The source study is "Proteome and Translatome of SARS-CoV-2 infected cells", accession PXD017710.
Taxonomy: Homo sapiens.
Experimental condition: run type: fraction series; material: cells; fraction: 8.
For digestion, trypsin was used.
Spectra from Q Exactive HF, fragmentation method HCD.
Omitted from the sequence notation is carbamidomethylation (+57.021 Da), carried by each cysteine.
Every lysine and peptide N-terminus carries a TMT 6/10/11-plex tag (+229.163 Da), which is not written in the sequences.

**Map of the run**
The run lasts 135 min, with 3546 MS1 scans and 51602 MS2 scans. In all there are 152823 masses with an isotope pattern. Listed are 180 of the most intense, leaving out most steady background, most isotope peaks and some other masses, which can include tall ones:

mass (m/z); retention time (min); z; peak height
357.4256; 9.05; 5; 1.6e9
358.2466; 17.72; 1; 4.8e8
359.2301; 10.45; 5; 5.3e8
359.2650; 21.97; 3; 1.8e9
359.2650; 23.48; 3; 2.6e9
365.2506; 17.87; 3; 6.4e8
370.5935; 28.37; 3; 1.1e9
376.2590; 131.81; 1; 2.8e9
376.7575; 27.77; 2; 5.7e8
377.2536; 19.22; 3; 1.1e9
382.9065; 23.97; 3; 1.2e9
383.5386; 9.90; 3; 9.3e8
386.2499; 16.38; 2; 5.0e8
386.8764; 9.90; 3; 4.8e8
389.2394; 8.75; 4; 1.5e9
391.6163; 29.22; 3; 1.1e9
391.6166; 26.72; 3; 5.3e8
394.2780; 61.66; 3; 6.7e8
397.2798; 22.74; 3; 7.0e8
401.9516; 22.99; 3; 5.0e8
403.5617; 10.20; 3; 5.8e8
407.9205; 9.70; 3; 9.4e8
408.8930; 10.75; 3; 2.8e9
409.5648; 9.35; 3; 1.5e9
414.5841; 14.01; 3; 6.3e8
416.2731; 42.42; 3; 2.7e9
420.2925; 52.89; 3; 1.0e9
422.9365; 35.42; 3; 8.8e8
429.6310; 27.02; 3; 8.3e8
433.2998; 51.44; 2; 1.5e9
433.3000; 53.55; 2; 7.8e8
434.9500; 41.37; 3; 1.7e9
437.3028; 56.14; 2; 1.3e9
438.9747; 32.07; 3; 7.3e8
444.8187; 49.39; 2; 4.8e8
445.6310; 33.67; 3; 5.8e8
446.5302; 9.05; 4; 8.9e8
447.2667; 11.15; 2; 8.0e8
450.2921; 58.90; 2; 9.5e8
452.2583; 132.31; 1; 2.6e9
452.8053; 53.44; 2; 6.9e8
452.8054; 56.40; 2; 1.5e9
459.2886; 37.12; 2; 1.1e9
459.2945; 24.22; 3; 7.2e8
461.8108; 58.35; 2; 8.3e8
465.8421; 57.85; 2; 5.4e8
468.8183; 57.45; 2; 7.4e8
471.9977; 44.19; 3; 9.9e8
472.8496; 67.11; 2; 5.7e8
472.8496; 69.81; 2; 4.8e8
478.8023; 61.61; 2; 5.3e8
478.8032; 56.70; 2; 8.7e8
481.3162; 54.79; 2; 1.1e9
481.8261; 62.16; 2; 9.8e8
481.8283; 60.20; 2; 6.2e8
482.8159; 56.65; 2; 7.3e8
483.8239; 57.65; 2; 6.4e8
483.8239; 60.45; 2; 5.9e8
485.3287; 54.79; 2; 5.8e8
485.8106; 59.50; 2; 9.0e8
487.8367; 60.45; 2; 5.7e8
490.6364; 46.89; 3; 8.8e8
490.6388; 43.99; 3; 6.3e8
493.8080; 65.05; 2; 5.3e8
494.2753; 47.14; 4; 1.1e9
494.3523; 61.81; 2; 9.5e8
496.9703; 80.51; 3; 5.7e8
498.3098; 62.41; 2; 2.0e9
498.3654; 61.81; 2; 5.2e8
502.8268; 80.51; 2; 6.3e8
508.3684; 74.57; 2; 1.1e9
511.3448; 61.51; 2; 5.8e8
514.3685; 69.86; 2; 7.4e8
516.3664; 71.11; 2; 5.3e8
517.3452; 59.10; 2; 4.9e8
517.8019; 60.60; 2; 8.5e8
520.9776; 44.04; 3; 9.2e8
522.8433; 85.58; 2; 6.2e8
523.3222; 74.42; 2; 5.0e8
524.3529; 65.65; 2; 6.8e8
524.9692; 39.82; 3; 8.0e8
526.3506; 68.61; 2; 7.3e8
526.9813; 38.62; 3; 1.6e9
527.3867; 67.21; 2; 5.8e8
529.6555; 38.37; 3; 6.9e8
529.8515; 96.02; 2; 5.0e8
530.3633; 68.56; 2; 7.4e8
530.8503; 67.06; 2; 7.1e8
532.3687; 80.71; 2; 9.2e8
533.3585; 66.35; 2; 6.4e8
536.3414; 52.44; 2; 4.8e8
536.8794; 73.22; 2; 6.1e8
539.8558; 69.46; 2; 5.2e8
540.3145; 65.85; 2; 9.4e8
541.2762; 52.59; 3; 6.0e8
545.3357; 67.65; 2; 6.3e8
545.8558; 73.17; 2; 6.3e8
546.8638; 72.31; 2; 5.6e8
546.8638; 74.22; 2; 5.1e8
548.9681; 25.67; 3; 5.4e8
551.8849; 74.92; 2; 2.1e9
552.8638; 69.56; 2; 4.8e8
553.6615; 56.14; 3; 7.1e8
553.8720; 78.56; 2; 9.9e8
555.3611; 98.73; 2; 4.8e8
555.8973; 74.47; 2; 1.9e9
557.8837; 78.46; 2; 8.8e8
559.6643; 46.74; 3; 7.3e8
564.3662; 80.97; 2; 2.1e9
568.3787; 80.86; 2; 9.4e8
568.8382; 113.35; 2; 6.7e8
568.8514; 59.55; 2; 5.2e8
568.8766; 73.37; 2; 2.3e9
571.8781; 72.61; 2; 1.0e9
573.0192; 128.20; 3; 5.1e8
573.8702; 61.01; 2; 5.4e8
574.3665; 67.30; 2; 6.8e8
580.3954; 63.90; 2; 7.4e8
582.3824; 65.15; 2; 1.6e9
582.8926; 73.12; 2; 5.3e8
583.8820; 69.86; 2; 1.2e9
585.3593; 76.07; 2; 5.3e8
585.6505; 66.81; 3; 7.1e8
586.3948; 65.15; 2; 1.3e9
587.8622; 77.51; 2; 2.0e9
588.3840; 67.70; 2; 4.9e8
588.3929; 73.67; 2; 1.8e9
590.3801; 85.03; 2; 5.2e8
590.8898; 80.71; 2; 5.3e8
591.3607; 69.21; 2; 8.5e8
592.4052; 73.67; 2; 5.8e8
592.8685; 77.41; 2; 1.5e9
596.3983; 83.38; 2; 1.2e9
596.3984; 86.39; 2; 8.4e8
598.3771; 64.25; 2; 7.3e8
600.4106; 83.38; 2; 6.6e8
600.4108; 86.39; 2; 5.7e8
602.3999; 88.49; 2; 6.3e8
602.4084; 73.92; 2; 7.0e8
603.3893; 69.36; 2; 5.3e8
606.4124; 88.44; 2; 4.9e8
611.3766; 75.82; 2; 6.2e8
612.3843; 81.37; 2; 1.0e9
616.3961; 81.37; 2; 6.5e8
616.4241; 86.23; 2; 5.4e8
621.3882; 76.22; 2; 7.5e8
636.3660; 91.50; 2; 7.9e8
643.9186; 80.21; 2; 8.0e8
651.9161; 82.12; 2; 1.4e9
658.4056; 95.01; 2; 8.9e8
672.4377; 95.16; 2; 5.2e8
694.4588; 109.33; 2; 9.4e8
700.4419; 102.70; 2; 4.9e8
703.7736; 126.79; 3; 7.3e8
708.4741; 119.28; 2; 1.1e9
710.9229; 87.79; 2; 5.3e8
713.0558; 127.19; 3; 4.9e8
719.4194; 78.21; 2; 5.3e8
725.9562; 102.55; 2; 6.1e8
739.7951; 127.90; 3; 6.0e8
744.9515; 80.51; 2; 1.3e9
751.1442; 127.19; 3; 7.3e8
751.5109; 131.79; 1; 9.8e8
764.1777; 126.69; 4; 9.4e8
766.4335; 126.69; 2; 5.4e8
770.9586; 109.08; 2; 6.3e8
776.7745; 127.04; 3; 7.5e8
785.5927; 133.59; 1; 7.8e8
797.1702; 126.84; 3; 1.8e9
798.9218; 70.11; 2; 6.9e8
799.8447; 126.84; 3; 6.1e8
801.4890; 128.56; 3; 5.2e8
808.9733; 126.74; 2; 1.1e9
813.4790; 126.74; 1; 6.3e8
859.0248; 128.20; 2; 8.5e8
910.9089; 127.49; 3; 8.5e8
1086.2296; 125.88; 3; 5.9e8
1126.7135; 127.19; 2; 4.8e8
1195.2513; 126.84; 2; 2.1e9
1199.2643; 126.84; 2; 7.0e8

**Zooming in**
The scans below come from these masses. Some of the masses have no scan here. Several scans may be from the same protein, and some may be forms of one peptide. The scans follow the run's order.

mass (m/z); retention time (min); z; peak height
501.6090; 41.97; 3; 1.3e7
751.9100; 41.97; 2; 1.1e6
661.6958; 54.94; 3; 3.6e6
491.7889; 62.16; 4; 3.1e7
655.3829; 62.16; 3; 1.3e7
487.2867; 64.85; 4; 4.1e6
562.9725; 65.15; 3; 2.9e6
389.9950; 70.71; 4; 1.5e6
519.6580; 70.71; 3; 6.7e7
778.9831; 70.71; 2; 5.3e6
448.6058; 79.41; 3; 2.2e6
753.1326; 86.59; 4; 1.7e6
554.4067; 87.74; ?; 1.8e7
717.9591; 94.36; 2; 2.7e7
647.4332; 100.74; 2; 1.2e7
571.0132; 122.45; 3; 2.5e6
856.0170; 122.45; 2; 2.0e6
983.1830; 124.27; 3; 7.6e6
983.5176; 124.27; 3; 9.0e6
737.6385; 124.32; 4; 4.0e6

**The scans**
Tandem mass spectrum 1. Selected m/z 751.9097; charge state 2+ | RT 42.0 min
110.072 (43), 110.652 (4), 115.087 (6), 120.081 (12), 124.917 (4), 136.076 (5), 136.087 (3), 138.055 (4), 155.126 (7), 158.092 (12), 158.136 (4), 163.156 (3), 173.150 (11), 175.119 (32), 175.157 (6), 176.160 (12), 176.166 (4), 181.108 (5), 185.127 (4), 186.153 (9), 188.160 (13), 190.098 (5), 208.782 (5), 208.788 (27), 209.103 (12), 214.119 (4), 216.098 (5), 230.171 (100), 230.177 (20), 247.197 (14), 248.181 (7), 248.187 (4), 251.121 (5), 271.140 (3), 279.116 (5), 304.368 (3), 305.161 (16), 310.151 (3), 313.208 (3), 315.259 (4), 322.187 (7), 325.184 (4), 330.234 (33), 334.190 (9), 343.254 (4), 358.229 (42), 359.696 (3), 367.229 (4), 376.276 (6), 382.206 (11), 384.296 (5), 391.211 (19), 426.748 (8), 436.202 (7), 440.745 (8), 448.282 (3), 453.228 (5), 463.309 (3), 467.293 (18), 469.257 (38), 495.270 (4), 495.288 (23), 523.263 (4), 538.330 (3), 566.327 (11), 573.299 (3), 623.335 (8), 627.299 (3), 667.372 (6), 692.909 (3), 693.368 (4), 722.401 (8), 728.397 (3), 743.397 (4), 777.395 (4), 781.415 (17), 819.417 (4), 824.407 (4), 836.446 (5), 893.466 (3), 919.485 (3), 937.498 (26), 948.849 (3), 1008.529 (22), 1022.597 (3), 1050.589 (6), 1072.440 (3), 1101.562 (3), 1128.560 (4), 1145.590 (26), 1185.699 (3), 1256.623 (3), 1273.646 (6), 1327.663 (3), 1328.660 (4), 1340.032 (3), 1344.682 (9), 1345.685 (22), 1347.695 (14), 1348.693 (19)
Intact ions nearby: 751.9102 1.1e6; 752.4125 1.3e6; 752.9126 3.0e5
Proposed sequence: QHATNVGIMFR
Estimated probability: 99%
Protein: Fumarylacetoacetase (FAH, P16930)
Ion assignments: H immonium (110.072) | F immonium (120.081) | y1-NH3 (158.092) | y1 (175.119) | internal HA-CO (181.108) | internal HA (209.103) | internal NV (214.119) | internal TN (216.098) | whole tag (230.171) | internal MF-CO (251.121) | internal NVG (271.140) | internal MF (279.116) | y2-NH3 (305.161) | internal HAT (310.151) | y2 (322.187) | a1 (330.234) | b1 (358.229) | b5-H2O++ (382.206) | b5++ (391.211) | y3-NH3 (436.202) | b6++ (440.745) | y3 (453.228) | a2 (467.293) | b7++ (469.257) | b2 (495.288) | a3 (538.330) | b3 (566.327) | y10++ (573.299) | y5 (623.335) | b4 (667.372) | y6 (722.401) | parent-NH3++ (743.397) | b5 (781.415) | y7-NH3 (819.417) | y7 (836.446) | b7 (937.498) | y9 (1008.529) | a8 (1022.597) | b8 (1050.589) | y10-NH3 (1128.560) | y10 (1145.590)

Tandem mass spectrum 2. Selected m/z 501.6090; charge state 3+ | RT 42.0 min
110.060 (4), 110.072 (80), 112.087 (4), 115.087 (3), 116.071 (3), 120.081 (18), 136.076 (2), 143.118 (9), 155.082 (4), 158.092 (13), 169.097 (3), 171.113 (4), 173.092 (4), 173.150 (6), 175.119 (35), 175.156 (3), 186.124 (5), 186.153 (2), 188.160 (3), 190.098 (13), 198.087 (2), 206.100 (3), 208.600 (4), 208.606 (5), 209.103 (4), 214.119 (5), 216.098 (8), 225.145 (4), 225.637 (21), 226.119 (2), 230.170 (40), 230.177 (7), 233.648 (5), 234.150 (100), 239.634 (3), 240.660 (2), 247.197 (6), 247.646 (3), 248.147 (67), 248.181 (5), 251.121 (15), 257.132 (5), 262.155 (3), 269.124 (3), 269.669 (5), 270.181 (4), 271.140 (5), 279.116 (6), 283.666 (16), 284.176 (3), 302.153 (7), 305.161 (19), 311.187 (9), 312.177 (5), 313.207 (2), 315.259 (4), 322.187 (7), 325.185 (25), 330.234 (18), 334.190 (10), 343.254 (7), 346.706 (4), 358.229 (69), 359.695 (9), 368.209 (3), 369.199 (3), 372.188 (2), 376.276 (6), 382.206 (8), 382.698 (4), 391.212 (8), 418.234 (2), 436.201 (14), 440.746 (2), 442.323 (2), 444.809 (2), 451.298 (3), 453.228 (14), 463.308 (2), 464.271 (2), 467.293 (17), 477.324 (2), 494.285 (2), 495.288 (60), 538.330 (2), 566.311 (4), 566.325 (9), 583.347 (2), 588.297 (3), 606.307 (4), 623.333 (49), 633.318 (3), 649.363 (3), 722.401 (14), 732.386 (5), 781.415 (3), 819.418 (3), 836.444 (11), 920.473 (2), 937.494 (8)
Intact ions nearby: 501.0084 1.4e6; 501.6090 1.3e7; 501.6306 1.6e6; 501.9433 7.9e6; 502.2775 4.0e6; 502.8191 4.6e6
Same neutral mass as scan 1, at another charge and at about the same time. The peaks in common include that scan's b5++, b6++, y1, y2, y3, y5, y6 and y7.
Proposed sequence: QHATNVGIMFR
Estimated probability: 99%
Protein: Fumarylacetoacetase (FAH, P16930)
Ion assignments: H immonium (110.072) | R-NH3 immonium (112.087) | F immonium (120.081) | internal GI-CO (143.118) | internal AT-H2O (155.082) | y1-NH3 (158.092) | internal GI (171.113) | internal AT (173.092) | y1 (175.119) | internal NV-CO (186.124) | internal TN-H2O (198.087) | internal HA (209.103) | internal NV (214.119) | internal TN (216.098) | whole tag (230.170) | b2-NH3++ (239.634) | b2++ (248.147) | internal MF-CO (251.121) | internal VGI (270.181) | internal NVG (271.140) | internal MF (279.116) | b3++ (283.666) | internal GIM (302.153) | y2-NH3 (305.161) | y2 (322.187) | b4-H2O++ (325.185) | a1 (330.234) | b4++ (334.190) | b1 (358.229) | internal TNVG (372.188) | b5-H2O++ (382.206) | b5-NH3++ (382.698) | b5++ (391.212) | y3-NH3 (436.201) | b6++ (440.746) | y3 (453.228) | a2 (467.293) | b2 (495.288) | a3 (538.330) | y4 (566.311) | b3 (566.325) | y5-NH3 (606.307) | y5 (623.333) | b4-H2O (649.363) | y6 (722.401) | b5 (781.415) | y7-NH3 (819.418) | y7 (836.444) | b7-NH3 (920.473)

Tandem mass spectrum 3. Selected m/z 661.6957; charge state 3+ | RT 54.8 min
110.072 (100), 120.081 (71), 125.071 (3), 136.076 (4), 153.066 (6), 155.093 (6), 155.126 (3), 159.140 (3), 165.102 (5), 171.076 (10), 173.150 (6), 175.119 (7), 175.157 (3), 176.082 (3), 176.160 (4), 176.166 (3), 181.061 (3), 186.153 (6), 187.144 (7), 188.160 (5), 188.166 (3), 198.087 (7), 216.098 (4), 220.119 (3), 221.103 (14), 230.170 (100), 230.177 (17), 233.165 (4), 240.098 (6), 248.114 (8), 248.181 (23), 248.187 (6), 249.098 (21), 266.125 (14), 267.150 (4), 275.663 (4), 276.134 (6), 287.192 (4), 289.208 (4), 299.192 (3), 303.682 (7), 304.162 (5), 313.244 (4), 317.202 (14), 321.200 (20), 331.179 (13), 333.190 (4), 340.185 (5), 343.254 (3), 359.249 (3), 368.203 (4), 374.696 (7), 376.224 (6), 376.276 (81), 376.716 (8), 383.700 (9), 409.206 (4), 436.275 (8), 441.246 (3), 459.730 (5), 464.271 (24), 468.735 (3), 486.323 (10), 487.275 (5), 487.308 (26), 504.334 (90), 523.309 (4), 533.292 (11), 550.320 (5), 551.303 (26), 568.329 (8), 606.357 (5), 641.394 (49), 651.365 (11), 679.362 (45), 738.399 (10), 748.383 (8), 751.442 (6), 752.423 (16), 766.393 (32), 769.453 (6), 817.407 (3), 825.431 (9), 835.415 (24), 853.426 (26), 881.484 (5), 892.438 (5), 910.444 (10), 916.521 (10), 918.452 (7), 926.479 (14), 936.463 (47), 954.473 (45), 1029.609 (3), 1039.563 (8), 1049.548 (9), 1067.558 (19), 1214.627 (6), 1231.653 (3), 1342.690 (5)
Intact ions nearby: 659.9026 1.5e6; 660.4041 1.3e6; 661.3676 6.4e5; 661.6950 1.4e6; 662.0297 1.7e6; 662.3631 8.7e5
Proposed sequence: SFSQSSTLFQHQK
Estimated probability: 99%
Protein: Zinc finger protein 22 (ZNF22, P17026)
Ion assignments: H immonium (110.072) | F immonium (120.081) | internal SQ-H2O (198.087) | internal SQ (216.098) | whole tag (230.170) | internal QH (266.125) | internal FQ (276.134) | a1 (289.208) | b1 (317.202) | y3++ (321.200) | y1-NH3 (359.249) | y1 (376.276) | y4-NH3++ (376.716) | a2 (436.275) | b2 (464.271) | y2-H2O (486.323) | y2-NH3 (487.308) | y2 (504.334) | a3 (523.309) | b3-H2O (533.292) | b3 (551.303) | y3 (641.394) | a4 (651.365) | b4 (679.362) | a5 (738.399) | b5-H2O (748.383) | y4-H2O (751.442) | y4-NH3 (752.423) | b5 (766.393) | y4 (769.453) | y12-NH3++ (825.431) | b6-H2O (835.415) | b6 (853.426) | y5 (916.521) | a7 (926.479) | b7-H2O (936.463) | b7 (954.473) | y6 (1029.609) | a8 (1039.563) | b8-H2O (1049.548) | b8 (1067.558) | b9 (1214.627) | b10 (1342.690)

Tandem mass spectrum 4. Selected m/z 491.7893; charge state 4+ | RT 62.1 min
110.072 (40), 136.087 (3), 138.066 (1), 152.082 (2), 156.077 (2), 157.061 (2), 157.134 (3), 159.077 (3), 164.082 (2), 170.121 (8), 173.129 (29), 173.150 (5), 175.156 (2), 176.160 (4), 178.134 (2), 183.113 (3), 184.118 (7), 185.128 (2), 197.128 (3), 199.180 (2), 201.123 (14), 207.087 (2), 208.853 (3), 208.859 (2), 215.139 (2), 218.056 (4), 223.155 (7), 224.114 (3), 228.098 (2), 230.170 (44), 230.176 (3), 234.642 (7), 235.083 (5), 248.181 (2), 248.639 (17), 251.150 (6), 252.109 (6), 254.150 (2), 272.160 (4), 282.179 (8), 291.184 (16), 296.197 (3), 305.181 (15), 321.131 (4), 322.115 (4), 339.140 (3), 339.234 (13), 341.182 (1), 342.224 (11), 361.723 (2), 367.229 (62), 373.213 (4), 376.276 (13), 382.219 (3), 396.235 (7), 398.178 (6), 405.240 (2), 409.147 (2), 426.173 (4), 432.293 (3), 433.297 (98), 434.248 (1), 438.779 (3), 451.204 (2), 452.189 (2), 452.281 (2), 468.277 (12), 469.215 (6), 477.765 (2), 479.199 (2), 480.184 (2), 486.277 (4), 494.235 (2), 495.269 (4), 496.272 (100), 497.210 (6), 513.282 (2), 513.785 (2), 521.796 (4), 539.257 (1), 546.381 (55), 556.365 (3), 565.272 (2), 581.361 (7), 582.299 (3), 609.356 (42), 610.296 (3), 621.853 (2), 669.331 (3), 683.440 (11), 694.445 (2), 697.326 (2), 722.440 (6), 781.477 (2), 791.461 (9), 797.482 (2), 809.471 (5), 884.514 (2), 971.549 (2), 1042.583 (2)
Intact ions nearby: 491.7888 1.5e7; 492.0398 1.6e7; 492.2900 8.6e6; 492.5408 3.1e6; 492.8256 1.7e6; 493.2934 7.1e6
Proposed sequence: HELLSLASSNHLGK
Estimated probability: 99%
Protein: Eukaryotic translation initiation factor 3 subunit H (EIF3H, O15372)
Ion assignments: H immonium (110.072) | internal LA-CO (157.134) | internal AS (159.077) | internal LS-CO (173.129) | internal LS-H2O (183.113) | b1++ (184.118) | internal LA (185.128) | internal LS (201.123) | internal HL-CO (223.155) | internal NH-CO (224.114) | whole tag (230.170) | b2++ (248.639) | internal HL (251.150) | internal NH (252.109) | internal SLA-H2O (254.150) | internal SLA (272.160) | b3++ (305.181) | internal SNH-H2O (321.131) | internal SNH (339.140) | a1 (339.234) | y4++ (342.224) | b4++ (361.723) | b1 (367.229) | y1 (376.276) | b5-H2O++ (396.235) | b5++ (405.240) | internal SSNH (426.173) | y2 (433.297) | y6-NH3++ (434.248) | a2 (468.277) | y7-NH3++ (477.765) | y7++ (486.277) | b2 (496.272) | y8-NH3++ (513.282) | y8-NH3++ 13C (513.785) | y8++ (521.796) | y3 (546.381) | a3 (581.361) | b3 (609.356) | y10++ (621.853) | y4 (683.440) | a4 (694.445) | b4 (722.440) | a5 (781.477) | b5-H2O (791.461) | y5 (797.482) | b5 (809.471) | y6 (884.514) | y7 (971.549) | y8 (1042.583)

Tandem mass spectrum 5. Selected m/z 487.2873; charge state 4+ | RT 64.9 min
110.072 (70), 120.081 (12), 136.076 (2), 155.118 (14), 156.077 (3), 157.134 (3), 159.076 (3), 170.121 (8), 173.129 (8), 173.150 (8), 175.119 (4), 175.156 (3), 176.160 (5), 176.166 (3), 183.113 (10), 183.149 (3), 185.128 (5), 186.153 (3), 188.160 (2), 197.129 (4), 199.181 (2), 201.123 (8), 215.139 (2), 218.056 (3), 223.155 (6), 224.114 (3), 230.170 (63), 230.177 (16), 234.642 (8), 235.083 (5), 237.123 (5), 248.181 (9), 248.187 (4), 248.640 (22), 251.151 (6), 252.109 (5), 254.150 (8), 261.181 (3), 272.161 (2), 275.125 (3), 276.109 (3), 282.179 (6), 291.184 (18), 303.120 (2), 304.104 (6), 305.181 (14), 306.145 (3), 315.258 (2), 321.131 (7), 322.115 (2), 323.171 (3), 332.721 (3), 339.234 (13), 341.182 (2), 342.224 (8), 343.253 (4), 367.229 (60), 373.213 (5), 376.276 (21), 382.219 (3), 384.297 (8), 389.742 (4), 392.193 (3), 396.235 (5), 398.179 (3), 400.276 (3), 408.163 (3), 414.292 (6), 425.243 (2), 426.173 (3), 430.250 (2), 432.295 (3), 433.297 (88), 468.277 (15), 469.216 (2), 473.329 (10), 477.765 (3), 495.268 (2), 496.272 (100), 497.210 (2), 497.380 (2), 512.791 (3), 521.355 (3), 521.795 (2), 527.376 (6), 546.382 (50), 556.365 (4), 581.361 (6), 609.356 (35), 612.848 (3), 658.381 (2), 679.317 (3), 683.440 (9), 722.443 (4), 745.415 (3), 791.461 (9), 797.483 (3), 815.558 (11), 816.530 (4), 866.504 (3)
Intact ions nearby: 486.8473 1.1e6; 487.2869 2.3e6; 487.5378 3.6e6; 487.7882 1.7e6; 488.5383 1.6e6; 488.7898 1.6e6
Against scan 4, this peptide measures about 18.01 Da lighter. Shared peaks include that scan's b4, y1, y2, y3, y4, y4++, y5 and y8++. Shifted by that mass, divided by the ion's charge: scan 4's b5 to 791.461, b5++ to 396.235, y10++ to 612.848.
Proposed sequence: HELLS[-18.0106]LASSNHLGK
Estimated probability: 70%
Could also be: HELLSLASS[-18.0106]NHLGK - 15%; HELLSLAS[-18.0106]SNHLGK - 5%
Protein: Eukaryotic translation initiation factor 3 subunit H (EIF3H, O15372)
Ion assignments (top candidate): H immonium (110.072) | internal LS[-18.0106]-CO (155.118) | internal LA-CO (157.134) | internal AS (159.076) | internal LS[-18.0106] (183.113) | internal LA (185.128) | internal HL-CO (223.155) | internal NH-CO (224.114) | whole tag (230.170) | b2++ (248.640) | internal HL (251.151) | internal NH (252.109) | internal S[-18.0106]LA (254.150) | internal LAS (272.161) | b3++ (305.181) | a1 (339.234) | internal S[-18.0106]LAS (341.182) | y4++ (342.224) | b1 (367.229) | y1 (376.276) | b5++ (396.235) | internal ELLS[-18.0106] (425.243) | internal SSNH (426.173) | y2 (433.297) | a2 (468.277) | y7-NH3++ (477.765) | b2 (496.272) | y8-H2O++ (512.791) | y8++ (521.795) | y3 (546.382) | a3 (581.361) | b3 (609.356) | y10++ (612.848) | y4 (683.440) | b4 (722.443) | b5 (791.461) | y5 (797.483) | y6-H2O (866.504)

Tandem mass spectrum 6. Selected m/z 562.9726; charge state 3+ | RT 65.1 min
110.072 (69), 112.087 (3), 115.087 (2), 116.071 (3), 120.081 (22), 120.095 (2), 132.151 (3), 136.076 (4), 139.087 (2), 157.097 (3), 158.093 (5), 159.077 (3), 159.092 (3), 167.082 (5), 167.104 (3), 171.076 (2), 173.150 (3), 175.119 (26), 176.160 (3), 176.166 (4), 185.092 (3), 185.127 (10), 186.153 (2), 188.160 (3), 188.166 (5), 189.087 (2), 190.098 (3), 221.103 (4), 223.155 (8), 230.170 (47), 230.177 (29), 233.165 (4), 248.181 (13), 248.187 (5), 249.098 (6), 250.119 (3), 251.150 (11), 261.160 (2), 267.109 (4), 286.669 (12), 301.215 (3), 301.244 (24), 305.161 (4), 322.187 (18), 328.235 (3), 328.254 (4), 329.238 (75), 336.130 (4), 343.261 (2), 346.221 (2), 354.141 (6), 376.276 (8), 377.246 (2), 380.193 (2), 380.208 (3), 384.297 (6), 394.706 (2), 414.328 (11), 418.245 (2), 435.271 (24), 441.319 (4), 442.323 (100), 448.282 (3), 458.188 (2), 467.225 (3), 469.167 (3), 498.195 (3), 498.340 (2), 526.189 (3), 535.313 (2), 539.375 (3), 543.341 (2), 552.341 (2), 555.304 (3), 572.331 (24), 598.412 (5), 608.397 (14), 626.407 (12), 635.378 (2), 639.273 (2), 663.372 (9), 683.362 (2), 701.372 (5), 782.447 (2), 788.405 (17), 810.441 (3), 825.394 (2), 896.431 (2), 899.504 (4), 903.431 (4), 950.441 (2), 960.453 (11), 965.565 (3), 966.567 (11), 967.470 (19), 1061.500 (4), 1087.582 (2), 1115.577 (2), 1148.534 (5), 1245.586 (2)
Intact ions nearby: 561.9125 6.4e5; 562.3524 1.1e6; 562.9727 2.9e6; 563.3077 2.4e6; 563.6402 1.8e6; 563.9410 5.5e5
Proposed sequence: VIPSTGDSEHLFR
Estimated probability: 99%
Protein: Cadherin-related family member 2 (CDHR2, Q9BYE9)
Ion assignments: H immonium (110.072) | R-NH3 immonium (112.087) | F immonium (120.081) | internal PS-CO (157.097) | y1-NH3 (158.093) | internal TG (159.077) | internal PS-H2O (167.082) | internal ST-H2O (171.076) | y1 (175.119) | internal PS (185.092) | internal ST (189.087) | internal HL-CO (223.155) | whole tag (230.170) | internal LF-CO (233.165) | internal EH-H2O (249.098) | internal HL (251.150) | internal LF (261.160) | internal EH (267.109) | y4++ (286.669) | a1 (301.244) | y2-NH3 (305.161) | y2 (322.187) | b1 (329.238) | internal SEH-H2O (336.130) | internal SEH (354.141) | internal EHL (380.193) | y6++ (394.706) | a2 (414.328) | y3-NH3 (418.245) | y3 (435.271) | b2 (442.323) | internal PSTGD (458.188) | internal SEHL (467.225) | internal DSEH (469.167) | b3 (539.375) | y4-NH3 (555.304) | y4 (572.331) | a4 (598.412) | b4-H2O (608.397) | b4 (626.407) | b11++ (683.362) | y5 (701.372) | y6 (788.405) | b7 (899.504) | y7 (903.431) | y8 (960.453) | y9 (1061.500) | a9 (1087.582) | b9 (1115.577) | y10 (1148.534) | y11 (1245.586)

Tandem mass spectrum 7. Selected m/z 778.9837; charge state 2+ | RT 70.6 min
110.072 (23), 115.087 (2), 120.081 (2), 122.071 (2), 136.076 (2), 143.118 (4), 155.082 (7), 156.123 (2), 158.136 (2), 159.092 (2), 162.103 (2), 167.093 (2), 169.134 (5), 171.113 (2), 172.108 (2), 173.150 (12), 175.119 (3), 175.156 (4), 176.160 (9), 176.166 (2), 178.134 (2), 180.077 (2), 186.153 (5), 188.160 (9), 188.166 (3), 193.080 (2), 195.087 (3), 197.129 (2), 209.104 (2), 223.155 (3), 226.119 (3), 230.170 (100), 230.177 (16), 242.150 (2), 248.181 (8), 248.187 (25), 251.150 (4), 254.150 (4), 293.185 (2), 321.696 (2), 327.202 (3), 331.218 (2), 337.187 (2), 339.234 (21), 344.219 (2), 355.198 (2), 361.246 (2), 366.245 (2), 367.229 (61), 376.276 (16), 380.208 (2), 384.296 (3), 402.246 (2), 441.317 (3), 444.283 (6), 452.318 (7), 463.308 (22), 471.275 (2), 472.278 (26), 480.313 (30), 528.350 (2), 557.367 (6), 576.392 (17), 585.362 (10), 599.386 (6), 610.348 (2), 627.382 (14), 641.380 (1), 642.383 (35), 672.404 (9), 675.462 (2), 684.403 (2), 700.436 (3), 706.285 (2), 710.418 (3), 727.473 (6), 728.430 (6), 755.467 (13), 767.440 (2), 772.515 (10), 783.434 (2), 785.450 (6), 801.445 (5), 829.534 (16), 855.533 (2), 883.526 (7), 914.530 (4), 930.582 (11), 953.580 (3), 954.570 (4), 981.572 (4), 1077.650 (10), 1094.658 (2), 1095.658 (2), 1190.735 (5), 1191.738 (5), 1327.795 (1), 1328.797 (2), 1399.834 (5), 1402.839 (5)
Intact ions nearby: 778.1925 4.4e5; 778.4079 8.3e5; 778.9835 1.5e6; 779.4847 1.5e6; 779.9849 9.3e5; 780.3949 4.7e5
Proposed sequence: HLFTGPVLSK
Estimated probability: 99%
Protein: Fumarylacetoacetase (FAH, P16930)
Ion assignments: H immonium (110.072) | F immonium (120.081) | whole tag (230.170) | internal GPV (254.150) | a1 (339.234) | internal TGPV (355.198) | b1 (367.229) | y1 (376.276) | a2 (452.318) | y2 (463.308) | b2 (480.313) | y3 (576.392) | a3 (599.386) | b3 (627.382) | y4 (675.462) | a4 (700.436) | b4-H2O (710.418) | b4 (728.430) | b5-H2O (767.440) | y5 (772.515) | b5 (785.450) | y6 (829.534) | y7 (930.582) | a7 (953.580) | b7 (981.572) | y8 (1077.650) | b8 (1094.658) | b8 13C (1095.658) | y9 (1190.735) | y9 13C (1191.738)

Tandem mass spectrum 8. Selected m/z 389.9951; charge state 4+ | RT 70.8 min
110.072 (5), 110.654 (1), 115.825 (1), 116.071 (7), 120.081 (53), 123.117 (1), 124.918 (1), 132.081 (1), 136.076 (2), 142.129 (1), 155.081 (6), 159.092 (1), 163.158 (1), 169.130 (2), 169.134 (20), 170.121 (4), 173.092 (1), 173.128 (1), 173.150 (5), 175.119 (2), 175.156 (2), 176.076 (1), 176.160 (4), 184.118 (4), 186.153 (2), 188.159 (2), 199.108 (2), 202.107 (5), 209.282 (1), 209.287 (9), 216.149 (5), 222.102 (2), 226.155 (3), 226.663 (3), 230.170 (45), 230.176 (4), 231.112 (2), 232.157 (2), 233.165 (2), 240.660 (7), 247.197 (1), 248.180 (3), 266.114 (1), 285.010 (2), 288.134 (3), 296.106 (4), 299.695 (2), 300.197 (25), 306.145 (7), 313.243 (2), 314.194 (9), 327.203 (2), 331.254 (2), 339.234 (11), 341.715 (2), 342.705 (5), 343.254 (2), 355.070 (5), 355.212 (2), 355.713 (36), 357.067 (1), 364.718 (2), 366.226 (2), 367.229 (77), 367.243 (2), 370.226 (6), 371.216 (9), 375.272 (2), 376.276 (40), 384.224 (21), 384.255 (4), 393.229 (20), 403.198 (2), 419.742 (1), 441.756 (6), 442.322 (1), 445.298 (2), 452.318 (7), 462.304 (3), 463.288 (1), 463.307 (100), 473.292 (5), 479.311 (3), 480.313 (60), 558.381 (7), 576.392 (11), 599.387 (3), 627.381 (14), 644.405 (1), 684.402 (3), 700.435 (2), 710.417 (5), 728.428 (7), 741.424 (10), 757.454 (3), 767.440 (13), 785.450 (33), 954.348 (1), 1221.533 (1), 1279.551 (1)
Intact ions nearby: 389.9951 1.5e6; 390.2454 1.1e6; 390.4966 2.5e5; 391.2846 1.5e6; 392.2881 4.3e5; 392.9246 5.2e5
The same neutral mass as scan 7, at another charge and at about the same time. Recurring here: that scan's b1, b2, b3, b4, b5, y1, y2 and y3.
Proposed sequence: HLFTGPVLSK
Estimated probability: 99%
Protein: Fumarylacetoacetase (FAH, P16930)
Ion assignments: H immonium (110.072) | F immonium (120.081) | internal GP (155.081) | b1++ (184.118) | whole tag (230.170) | y2++ (232.157) | b2++ (240.660) | internal FTG-H2O (288.134) | internal FTG (306.145) | b3++ (314.194) | a1 (339.234) | b4-H2O++ (355.713) | b4++ (364.718) | b1 (367.229) | y1 (376.276) | b5-H2O++ (384.224) | b5++ (393.229) | internal FTGP (403.198) | b6++ (441.756) | y2-H2O (445.298) | a2 (452.318) | b2-H2O (462.304) | y2 (463.307) | b2 (480.313) | y3-H2O (558.381) | y3 (576.392) | a3 (599.387) | b3 (627.381) | a4 (700.435) | b4-H2O (710.417) | b4 (728.428) | a5 (757.454) | b5-H2O (767.440) | b5 (785.450)

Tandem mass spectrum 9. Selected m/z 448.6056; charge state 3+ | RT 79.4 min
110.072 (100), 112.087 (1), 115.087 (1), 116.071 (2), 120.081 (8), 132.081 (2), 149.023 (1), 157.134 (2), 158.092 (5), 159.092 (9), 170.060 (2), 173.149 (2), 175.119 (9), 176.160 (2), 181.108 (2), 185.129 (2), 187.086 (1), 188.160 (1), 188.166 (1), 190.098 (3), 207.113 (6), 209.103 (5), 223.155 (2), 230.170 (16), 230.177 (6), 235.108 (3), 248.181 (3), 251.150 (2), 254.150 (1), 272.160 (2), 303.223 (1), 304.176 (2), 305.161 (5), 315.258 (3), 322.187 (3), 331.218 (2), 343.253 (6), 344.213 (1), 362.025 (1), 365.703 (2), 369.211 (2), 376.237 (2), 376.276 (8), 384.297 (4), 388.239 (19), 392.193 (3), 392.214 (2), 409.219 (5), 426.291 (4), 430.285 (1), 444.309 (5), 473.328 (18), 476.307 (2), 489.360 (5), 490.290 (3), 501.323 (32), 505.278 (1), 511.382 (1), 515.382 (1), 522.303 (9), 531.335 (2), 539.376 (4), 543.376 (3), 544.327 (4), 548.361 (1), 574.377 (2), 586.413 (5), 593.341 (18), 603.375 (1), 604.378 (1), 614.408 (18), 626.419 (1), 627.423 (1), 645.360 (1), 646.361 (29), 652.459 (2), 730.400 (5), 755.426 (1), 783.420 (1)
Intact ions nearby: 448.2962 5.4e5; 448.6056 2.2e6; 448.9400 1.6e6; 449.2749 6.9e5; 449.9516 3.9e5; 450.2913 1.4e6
Proposed sequence: TGLLHALSFR
Estimated probability: 99%
Protein: Rho GTPase-activating protein 23 (ARHGAP23, Q9P227)
Ion assignments: H immonium (110.072) | R-NH3 immonium (112.087) | F immonium (120.081) | internal AL-CO (157.134) | y1-NH3 (158.092) | y1 (175.119) | internal HA-CO (181.108) | internal AL (185.129) | internal SF-CO (207.113) | internal HA (209.103) | internal LH-CO (223.155) | whole tag (230.170) | internal SF (235.108) | internal LH (251.150) | internal ALS-H2O (254.150) | internal ALS (272.160) | a1 (303.223) | y2-H2O (304.176) | y2-NH3 (305.161) | y2 (322.187) | b1 (331.218) | y6++ (365.703) | b5++ (376.237) | b2 (388.239) | y3-NH3 (392.193) | y3 (409.219) | a3 (473.328) | b3 (501.323) | y4-NH3 (505.278) | y4 (522.303) | a4 (586.413) | y5 (593.341) | b4 (614.408) | y6 (730.400)

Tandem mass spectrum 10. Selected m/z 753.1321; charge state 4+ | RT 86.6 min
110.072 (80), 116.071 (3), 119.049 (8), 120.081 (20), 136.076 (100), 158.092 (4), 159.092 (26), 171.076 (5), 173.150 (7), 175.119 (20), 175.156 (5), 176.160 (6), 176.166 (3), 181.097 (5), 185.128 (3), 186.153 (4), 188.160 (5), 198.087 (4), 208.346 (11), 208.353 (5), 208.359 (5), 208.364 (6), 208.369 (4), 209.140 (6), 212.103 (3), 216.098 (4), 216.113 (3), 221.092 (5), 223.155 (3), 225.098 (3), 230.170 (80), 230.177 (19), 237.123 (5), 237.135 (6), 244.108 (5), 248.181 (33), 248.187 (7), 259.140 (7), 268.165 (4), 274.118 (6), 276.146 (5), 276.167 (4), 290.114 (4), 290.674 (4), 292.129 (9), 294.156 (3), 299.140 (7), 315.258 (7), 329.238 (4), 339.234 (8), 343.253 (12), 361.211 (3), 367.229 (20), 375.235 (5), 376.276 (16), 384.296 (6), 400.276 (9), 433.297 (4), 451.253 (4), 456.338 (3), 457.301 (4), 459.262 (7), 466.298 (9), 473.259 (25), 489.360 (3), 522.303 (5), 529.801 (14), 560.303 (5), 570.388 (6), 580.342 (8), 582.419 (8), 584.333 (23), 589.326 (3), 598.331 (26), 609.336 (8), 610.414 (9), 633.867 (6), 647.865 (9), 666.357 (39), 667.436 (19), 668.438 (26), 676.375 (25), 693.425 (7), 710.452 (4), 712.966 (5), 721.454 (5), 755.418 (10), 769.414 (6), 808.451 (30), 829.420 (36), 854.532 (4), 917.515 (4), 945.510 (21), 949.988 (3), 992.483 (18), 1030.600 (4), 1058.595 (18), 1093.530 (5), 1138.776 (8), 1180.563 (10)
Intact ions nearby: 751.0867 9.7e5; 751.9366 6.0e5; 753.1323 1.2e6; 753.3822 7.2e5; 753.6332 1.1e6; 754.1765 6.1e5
Proposed sequence: HVNIDHLHVGWYQSTYYGSFVTR via the M+1 peak
Estimated probability: 99%
Protein: Eukaryotic translation initiation factor 3 subunit H (EIF3H, O15372)
Ion assignments: H immonium (110.072) | F immonium (120.081) | Y immonium (136.076) | y1-NH3 (158.092) | W immonium (159.092) | y1 (175.119) | internal QS-H2O (198.087) | internal HV-CO (209.140) | internal QS (216.098) | internal GW-CO (216.113) | internal YG (221.092) | whole tag (230.170) | internal HV (237.135) | internal GW (244.108) | y2-NH3 (259.140) | y2 (276.167) | b3++ (290.674) | internal YQ (292.129) | internal HVG (294.156) | a1 (339.234) | b1 (367.229) | y3 (375.235) | b10+++ (451.253) | b2 (466.298) | b6++ (473.259) | y4 (522.303) | b7++ (529.801) | b3 (580.342) | b8-H2O++ (589.326) | b8++ (598.331) | y5 (609.336) | b9++ (647.865) | y6 (666.357) | b10++ (676.375) | b4 (693.425) | b11++ (769.414) | b5 (808.451) | y7 (829.420) | a6 (917.515) | b6 (945.510) | y8 (992.483) | a7 (1030.600) | b7 (1058.595) | y9 (1093.530) | y10 (1180.563)

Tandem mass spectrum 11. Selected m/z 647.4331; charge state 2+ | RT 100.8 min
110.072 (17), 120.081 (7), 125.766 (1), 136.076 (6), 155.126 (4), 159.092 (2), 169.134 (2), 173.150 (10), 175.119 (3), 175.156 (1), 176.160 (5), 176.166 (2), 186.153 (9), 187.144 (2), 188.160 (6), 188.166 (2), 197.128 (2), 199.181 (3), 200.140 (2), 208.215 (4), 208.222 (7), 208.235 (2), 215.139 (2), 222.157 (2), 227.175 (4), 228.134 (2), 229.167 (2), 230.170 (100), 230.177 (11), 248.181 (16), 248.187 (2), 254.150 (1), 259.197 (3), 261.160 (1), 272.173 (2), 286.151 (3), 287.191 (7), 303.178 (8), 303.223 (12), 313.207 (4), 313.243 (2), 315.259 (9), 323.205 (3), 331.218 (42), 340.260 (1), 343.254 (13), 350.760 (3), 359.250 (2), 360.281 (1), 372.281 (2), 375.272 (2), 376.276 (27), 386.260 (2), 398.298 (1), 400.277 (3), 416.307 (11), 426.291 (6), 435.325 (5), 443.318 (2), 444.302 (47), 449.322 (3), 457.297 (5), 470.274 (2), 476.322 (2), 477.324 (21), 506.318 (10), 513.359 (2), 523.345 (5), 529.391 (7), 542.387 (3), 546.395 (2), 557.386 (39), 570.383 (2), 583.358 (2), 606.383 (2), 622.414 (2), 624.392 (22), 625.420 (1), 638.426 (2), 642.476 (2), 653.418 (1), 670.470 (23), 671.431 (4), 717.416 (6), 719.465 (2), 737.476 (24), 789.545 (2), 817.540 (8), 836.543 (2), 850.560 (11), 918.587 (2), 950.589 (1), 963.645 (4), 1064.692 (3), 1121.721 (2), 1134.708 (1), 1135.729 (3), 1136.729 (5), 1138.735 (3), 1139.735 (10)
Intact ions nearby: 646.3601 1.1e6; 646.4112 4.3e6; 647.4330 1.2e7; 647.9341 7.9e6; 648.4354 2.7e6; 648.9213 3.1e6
Proposed sequence: TIILFTK
Estimated probability: 99%
Protein: Importin-11 (IPO11, Q9UI26)
Ion assignments: F immonium (120.081) | internal II-CO (199.181) | internal II (227.175) | whole tag (230.170) | internal LF (261.160) | a1 (303.223) | b1 (331.218) | internal IIL (340.260) | y1-NH3 (359.250) | y1 (376.276) | a2 (416.307) | b2-H2O (426.291) | b2 (444.302) | y2 (477.324) | a3 (529.391) | b3 (557.386) | y3-H2O (606.383) | y3 (624.392) | parent-H2O++ (638.426) | a4 (642.476) | b4 (670.470) | y4-H2O (719.465) | y4 (737.476) | a5 (789.545) | b5 (817.540) | y5 (850.560) | b6 (918.587) | y6 (963.645)

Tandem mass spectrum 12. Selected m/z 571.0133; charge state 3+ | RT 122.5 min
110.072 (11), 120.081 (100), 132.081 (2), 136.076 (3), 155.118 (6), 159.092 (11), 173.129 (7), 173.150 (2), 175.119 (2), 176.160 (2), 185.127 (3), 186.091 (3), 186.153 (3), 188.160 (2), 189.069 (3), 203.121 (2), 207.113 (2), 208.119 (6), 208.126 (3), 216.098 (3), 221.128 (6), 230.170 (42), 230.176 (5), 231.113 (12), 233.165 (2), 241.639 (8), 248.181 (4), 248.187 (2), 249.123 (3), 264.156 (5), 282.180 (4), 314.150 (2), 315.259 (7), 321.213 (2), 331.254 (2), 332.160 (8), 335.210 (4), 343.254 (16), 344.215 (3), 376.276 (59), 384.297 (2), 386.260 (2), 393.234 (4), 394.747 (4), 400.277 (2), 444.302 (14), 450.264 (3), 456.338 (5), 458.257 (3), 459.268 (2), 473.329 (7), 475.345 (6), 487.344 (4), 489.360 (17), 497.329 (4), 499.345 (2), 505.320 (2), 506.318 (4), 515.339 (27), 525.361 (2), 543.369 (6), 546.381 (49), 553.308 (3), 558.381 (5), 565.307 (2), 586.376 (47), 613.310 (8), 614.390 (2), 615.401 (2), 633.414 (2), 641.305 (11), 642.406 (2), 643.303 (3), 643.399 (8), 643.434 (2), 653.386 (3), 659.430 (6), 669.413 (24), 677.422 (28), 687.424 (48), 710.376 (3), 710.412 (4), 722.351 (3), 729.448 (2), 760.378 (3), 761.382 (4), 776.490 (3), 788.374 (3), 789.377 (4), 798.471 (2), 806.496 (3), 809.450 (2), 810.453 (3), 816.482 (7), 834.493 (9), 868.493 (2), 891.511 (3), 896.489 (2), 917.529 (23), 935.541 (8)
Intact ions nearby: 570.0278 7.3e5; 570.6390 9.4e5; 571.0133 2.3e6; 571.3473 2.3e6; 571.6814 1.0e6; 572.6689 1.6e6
Proposed sequence: LTAATFTVMGLK
Estimated probability: 99%
Protein: Peroxisomal membrane protein PMP34 (SLC25A17, O43808)
Ion assignments: F immonium (120.081) | internal MG (189.069) | internal TF-CO (221.128) | whole tag (230.170) | internal TF-H2O (231.113) | internal TF (249.123) | a1 (315.259) | b1 (343.254) | y1 (376.276) | b2 (444.302) | a3 (487.344) | y2 (489.360) | b3-H2O (497.329) | b3 (515.339) | y3 (546.381) | a4 (558.381) | b4 (586.376) | a5 (659.430) | b5-H2O (669.413) | y4 (677.422) | b5 (687.424) | y5 (776.490) | a6 (806.496) | b6-H2O (816.482) | b6 (834.493) | b7-H2O (917.529) | b7 (935.541)

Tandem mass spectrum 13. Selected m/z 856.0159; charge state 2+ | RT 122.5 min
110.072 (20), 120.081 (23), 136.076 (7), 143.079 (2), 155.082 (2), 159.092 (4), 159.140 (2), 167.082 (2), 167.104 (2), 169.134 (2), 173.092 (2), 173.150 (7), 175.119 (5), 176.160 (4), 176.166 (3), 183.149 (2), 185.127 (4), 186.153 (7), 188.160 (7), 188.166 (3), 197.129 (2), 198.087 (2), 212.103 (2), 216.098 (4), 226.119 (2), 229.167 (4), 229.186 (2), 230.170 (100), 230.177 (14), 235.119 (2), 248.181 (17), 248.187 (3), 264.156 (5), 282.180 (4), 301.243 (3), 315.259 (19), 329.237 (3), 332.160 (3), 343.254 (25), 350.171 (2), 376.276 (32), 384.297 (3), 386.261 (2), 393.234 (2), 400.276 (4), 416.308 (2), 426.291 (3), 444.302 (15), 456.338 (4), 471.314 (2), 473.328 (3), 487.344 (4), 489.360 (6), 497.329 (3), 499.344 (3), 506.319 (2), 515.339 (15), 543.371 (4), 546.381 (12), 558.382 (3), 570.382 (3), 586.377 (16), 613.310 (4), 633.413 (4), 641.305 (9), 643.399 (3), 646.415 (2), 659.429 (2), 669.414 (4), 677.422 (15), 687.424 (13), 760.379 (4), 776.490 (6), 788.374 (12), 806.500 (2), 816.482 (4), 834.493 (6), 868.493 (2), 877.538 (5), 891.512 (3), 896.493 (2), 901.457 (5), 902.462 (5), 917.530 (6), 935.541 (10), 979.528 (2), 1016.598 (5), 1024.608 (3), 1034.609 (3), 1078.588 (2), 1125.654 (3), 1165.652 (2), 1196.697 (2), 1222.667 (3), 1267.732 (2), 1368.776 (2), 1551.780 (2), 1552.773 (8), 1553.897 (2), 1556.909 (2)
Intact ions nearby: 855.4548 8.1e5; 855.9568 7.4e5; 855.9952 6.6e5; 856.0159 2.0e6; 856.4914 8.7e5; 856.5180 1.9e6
The same neutral mass as scan 12, at another charge and at about the same time. Recurring here: that scan's b5, b6, b7, y1, y2, y3, y4 and y5.
Proposed sequence: LTAATFTVMGLK
Estimated probability: 99%
Protein: Peroxisomal membrane protein PMP34 (SLC25A17, O43808)
Ion assignments: F immonium (120.081) | internal TA-H2O (155.082) | internal TA (173.092) | whole tag (230.170) | a1 (315.259) | internal TFT-H2O (332.160) | b1 (343.254) | internal TFT (350.171) | y1 (376.276) | a2 (416.308) | b2-H2O (426.291) | b2 (444.302) | a3 (487.344) | y2 (489.360) | b3-H2O (497.329) | b3 (515.339) | y3 (546.381) | a4 (558.382) | b4 (586.377) | a5 (659.429) | b5-H2O (669.414) | y4 (677.422) | b5 (687.424) | y5 (776.490) | a6 (806.500) | b6-H2O (816.482) | b6 (834.493) | y6 (877.538) | b7-H2O (917.530) | b7 (935.541) | b8-H2O (1016.598) | y7 (1024.608) | b8 (1034.609) | y8 (1125.654) | b9 (1165.652) | y9 (1196.697) | b10 (1222.667) | y10 (1267.732) | y11 (1368.776)

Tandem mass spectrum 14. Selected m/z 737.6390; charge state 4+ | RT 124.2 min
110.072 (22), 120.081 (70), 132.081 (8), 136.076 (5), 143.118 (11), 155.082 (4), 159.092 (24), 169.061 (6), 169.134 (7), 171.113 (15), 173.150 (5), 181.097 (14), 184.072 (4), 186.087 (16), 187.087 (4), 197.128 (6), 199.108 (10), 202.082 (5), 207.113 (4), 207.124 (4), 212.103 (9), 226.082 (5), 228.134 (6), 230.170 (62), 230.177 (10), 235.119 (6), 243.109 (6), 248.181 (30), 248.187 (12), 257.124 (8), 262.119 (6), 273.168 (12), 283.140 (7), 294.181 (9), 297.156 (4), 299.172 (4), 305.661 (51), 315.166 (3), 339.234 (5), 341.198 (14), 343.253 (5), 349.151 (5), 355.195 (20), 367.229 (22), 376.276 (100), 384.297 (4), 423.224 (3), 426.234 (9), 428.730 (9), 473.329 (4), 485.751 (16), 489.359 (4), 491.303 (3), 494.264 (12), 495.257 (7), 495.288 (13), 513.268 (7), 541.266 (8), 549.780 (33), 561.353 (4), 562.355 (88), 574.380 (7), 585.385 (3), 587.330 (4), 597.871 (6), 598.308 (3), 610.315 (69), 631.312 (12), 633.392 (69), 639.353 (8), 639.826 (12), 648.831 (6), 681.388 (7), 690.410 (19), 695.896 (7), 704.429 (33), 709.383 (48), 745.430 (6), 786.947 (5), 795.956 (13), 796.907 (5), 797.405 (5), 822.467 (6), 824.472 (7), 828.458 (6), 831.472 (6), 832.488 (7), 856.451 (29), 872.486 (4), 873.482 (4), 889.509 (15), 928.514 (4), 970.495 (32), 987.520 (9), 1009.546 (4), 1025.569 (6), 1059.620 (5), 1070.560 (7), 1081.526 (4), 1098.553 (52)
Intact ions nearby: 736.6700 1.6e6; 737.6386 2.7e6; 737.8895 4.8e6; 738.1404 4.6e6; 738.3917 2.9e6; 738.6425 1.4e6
Proposed sequence: HQDVFNQPTLNSFMGLGQAAWK
Estimated probability: 99%
Protein: Fumarylacetoacetase (FAH, P16930)
Ion assignments: H immonium (110.072) | F immonium (120.081) | internal GL-CO (143.118) | W immonium (159.092) | internal GL (171.113) | internal PT-H2O (181.097) | internal NS-H2O (184.072) | internal GQ (186.087) | internal PT (199.108) | internal NS (202.082) | internal LN (228.134) | whole tag (230.170) | internal NQ (243.109) | internal GQA (257.124) | internal FN (262.119) | y2-NH3++ (273.168) | internal LNS-H2O (297.156) | internal LGQ (299.172) | b3++ (305.661) | internal LNS (315.166) | a1 (339.234) | internal NSF (349.151) | b4++ (355.195) | b1 (367.229) | y1 (376.276) | internal PTLN (426.234) | b5++ (428.730) | b6++ (485.751) | b2 (495.288) | internal PTLNS (513.268) | b7-NH3++ (541.266) | b7++ (549.780) | y2 (562.355) | b8++ (598.308) | b3 (610.315) | y3 (633.392) | b9-H2O++ (639.826) | b9++ (648.831) | a4 (681.388) | y4 (704.429) | b4 (709.383) | b12-H2O++ (796.907) | b12-NH3++ (797.405) | a5 (828.458) | y5 (832.488) | b5 (856.451) | y6-NH3 (872.486) | y6 (889.509) | b6 (970.495) | y8 (1059.620) | a7 (1070.560) | b7-NH3 (1081.526) | b7 (1098.553)

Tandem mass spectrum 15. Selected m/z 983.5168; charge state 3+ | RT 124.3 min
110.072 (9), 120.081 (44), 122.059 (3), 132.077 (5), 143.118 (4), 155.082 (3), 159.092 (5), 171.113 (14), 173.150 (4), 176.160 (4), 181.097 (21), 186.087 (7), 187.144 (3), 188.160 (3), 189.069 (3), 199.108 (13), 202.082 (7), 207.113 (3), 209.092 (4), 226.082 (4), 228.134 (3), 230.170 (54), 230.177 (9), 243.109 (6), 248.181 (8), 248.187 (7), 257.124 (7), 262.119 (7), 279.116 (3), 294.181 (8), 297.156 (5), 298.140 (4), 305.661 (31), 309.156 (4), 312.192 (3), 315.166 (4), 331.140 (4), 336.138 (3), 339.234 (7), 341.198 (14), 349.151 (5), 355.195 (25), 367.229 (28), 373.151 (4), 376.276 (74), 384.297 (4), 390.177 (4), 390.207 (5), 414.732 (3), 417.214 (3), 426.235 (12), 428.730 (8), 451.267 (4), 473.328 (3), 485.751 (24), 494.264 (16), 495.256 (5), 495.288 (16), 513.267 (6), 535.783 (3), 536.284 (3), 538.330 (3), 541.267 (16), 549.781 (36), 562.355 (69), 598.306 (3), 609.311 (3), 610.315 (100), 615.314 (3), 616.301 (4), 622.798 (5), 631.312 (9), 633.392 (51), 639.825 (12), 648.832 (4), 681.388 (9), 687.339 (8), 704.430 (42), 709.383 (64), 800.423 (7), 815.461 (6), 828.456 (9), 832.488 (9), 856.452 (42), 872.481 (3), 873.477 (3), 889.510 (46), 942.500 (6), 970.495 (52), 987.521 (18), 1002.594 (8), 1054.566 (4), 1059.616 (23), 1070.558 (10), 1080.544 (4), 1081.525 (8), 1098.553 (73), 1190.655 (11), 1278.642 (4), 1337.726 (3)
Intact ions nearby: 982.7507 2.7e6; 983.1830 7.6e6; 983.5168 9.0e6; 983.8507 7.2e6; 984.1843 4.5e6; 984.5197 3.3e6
Proposed sequence: HQDVFNQPTLNSFMGLGQAAWK via the M+1 peak
Estimated probability: 99%
Protein: Fumarylacetoacetase (FAH, P16930)
Ion assignments: H immonium (110.072) | F immonium (120.081) | internal GL-CO (143.118) | W immonium (159.092) | internal GL (171.113) | internal PT-H2O (181.097) | internal GQ (186.087) | internal MG (189.069) | internal PT (199.108) | internal NS (202.082) | internal LN (228.134) | whole tag (230.170) | internal NQ (243.109) | internal GQA (257.124) | internal FN (262.119) | internal FM (279.116) | internal PTL-H2O (294.181) | internal LNS-H2O (297.156) | b3++ (305.661) | internal PTL (312.192) | internal LNS (315.166) | internal NSF-H2O (331.140) | internal FMG (336.138) | a1 (339.234) | internal NSF (349.151) | b4++ (355.195) | b1 (367.229) | y1 (376.276) | internal FNQ (390.177) | internal PTLN (426.235) | b5++ (428.730) | b6++ (485.751) | b2 (495.288) | internal PTLNS (513.267) | b7-NH3++ (541.267) | b7++ (549.781) | y2 (562.355) | b8++ (598.306) | b3 (610.315) | y3 (633.392) | b9-H2O++ (639.825) | b9++ (648.832) | a4 (681.388) | y4 (704.430) | b4 (709.383) | y5-NH3 (815.461) | a5 (828.456) | y5 (832.488) | b5 (856.452) | y6-NH3 (872.481) | y6-NH3 13C (873.477) | y6 (889.510) | a6 (942.500) | b6 (970.495) | y7 (1002.594) | y8 (1059.616) | a7 (1070.558) | b7-H2O (1080.544) | b7-NH3 (1081.525) | b7 (1098.553) | y9 (1190.655) | b9-H2O (1278.642) | y10 (1337.726)

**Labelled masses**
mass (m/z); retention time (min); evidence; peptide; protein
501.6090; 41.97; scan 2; QHATNVGIMFR; FAH
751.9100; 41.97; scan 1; QHATNVGIMFR; FAH
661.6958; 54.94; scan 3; SFSQSSTLFQHQK; ZNF22
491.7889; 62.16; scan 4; HELLSLASSNHLGK; EIF3H
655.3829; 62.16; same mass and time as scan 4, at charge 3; HELLSLASSNHLGK; EIF3H
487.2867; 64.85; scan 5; HELLS[-18.0106]LASSNHLGK (site uncertain); EIF3H
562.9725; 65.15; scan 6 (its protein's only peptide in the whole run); VIPSTGDSEHLFR; CDHR2 (rests on one peptide)
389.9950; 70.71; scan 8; HLFTGPVLSK; FAH
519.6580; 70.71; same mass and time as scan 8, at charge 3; HLFTGPVLSK; FAH
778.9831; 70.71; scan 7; HLFTGPVLSK; FAH
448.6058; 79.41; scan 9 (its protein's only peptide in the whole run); TGLLHALSFR; ARHGAP23 (rests on one peptide)
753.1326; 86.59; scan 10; HVNIDHLHVGWYQSTYYGSFVTR via the M+1 peak; EIF3H
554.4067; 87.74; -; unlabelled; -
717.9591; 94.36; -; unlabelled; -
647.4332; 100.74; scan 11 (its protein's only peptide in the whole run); TIILFTK; IPO11 (rests on one peptide)
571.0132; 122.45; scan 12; LTAATFTVMGLK; SLC25A17
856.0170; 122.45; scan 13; LTAATFTVMGLK; SLC25A17
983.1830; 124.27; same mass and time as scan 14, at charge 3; HQDVFNQPTLNSFMGLGQAAWK; FAH
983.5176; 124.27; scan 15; HQDVFNQPTLNSFMGLGQAAWK via the M+1 peak; FAH
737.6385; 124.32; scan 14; HQDVFNQPTLNSFMGLGQAAWK; FAH

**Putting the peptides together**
- Scans 1, 2, 7, 8, 14 and 15: 3 peptides of Fumarylacetoacetase (FAH, P16930). These scans cover residues 48-79 and 132-142 of its 419 residues.
- Scans 4, 5 and 10: 2 peptides of Eukaryotic translation initiation factor 3 subunit H (EIF3H, O15372). These scans cover residues 109-131 and 228-241 of its 352 residues.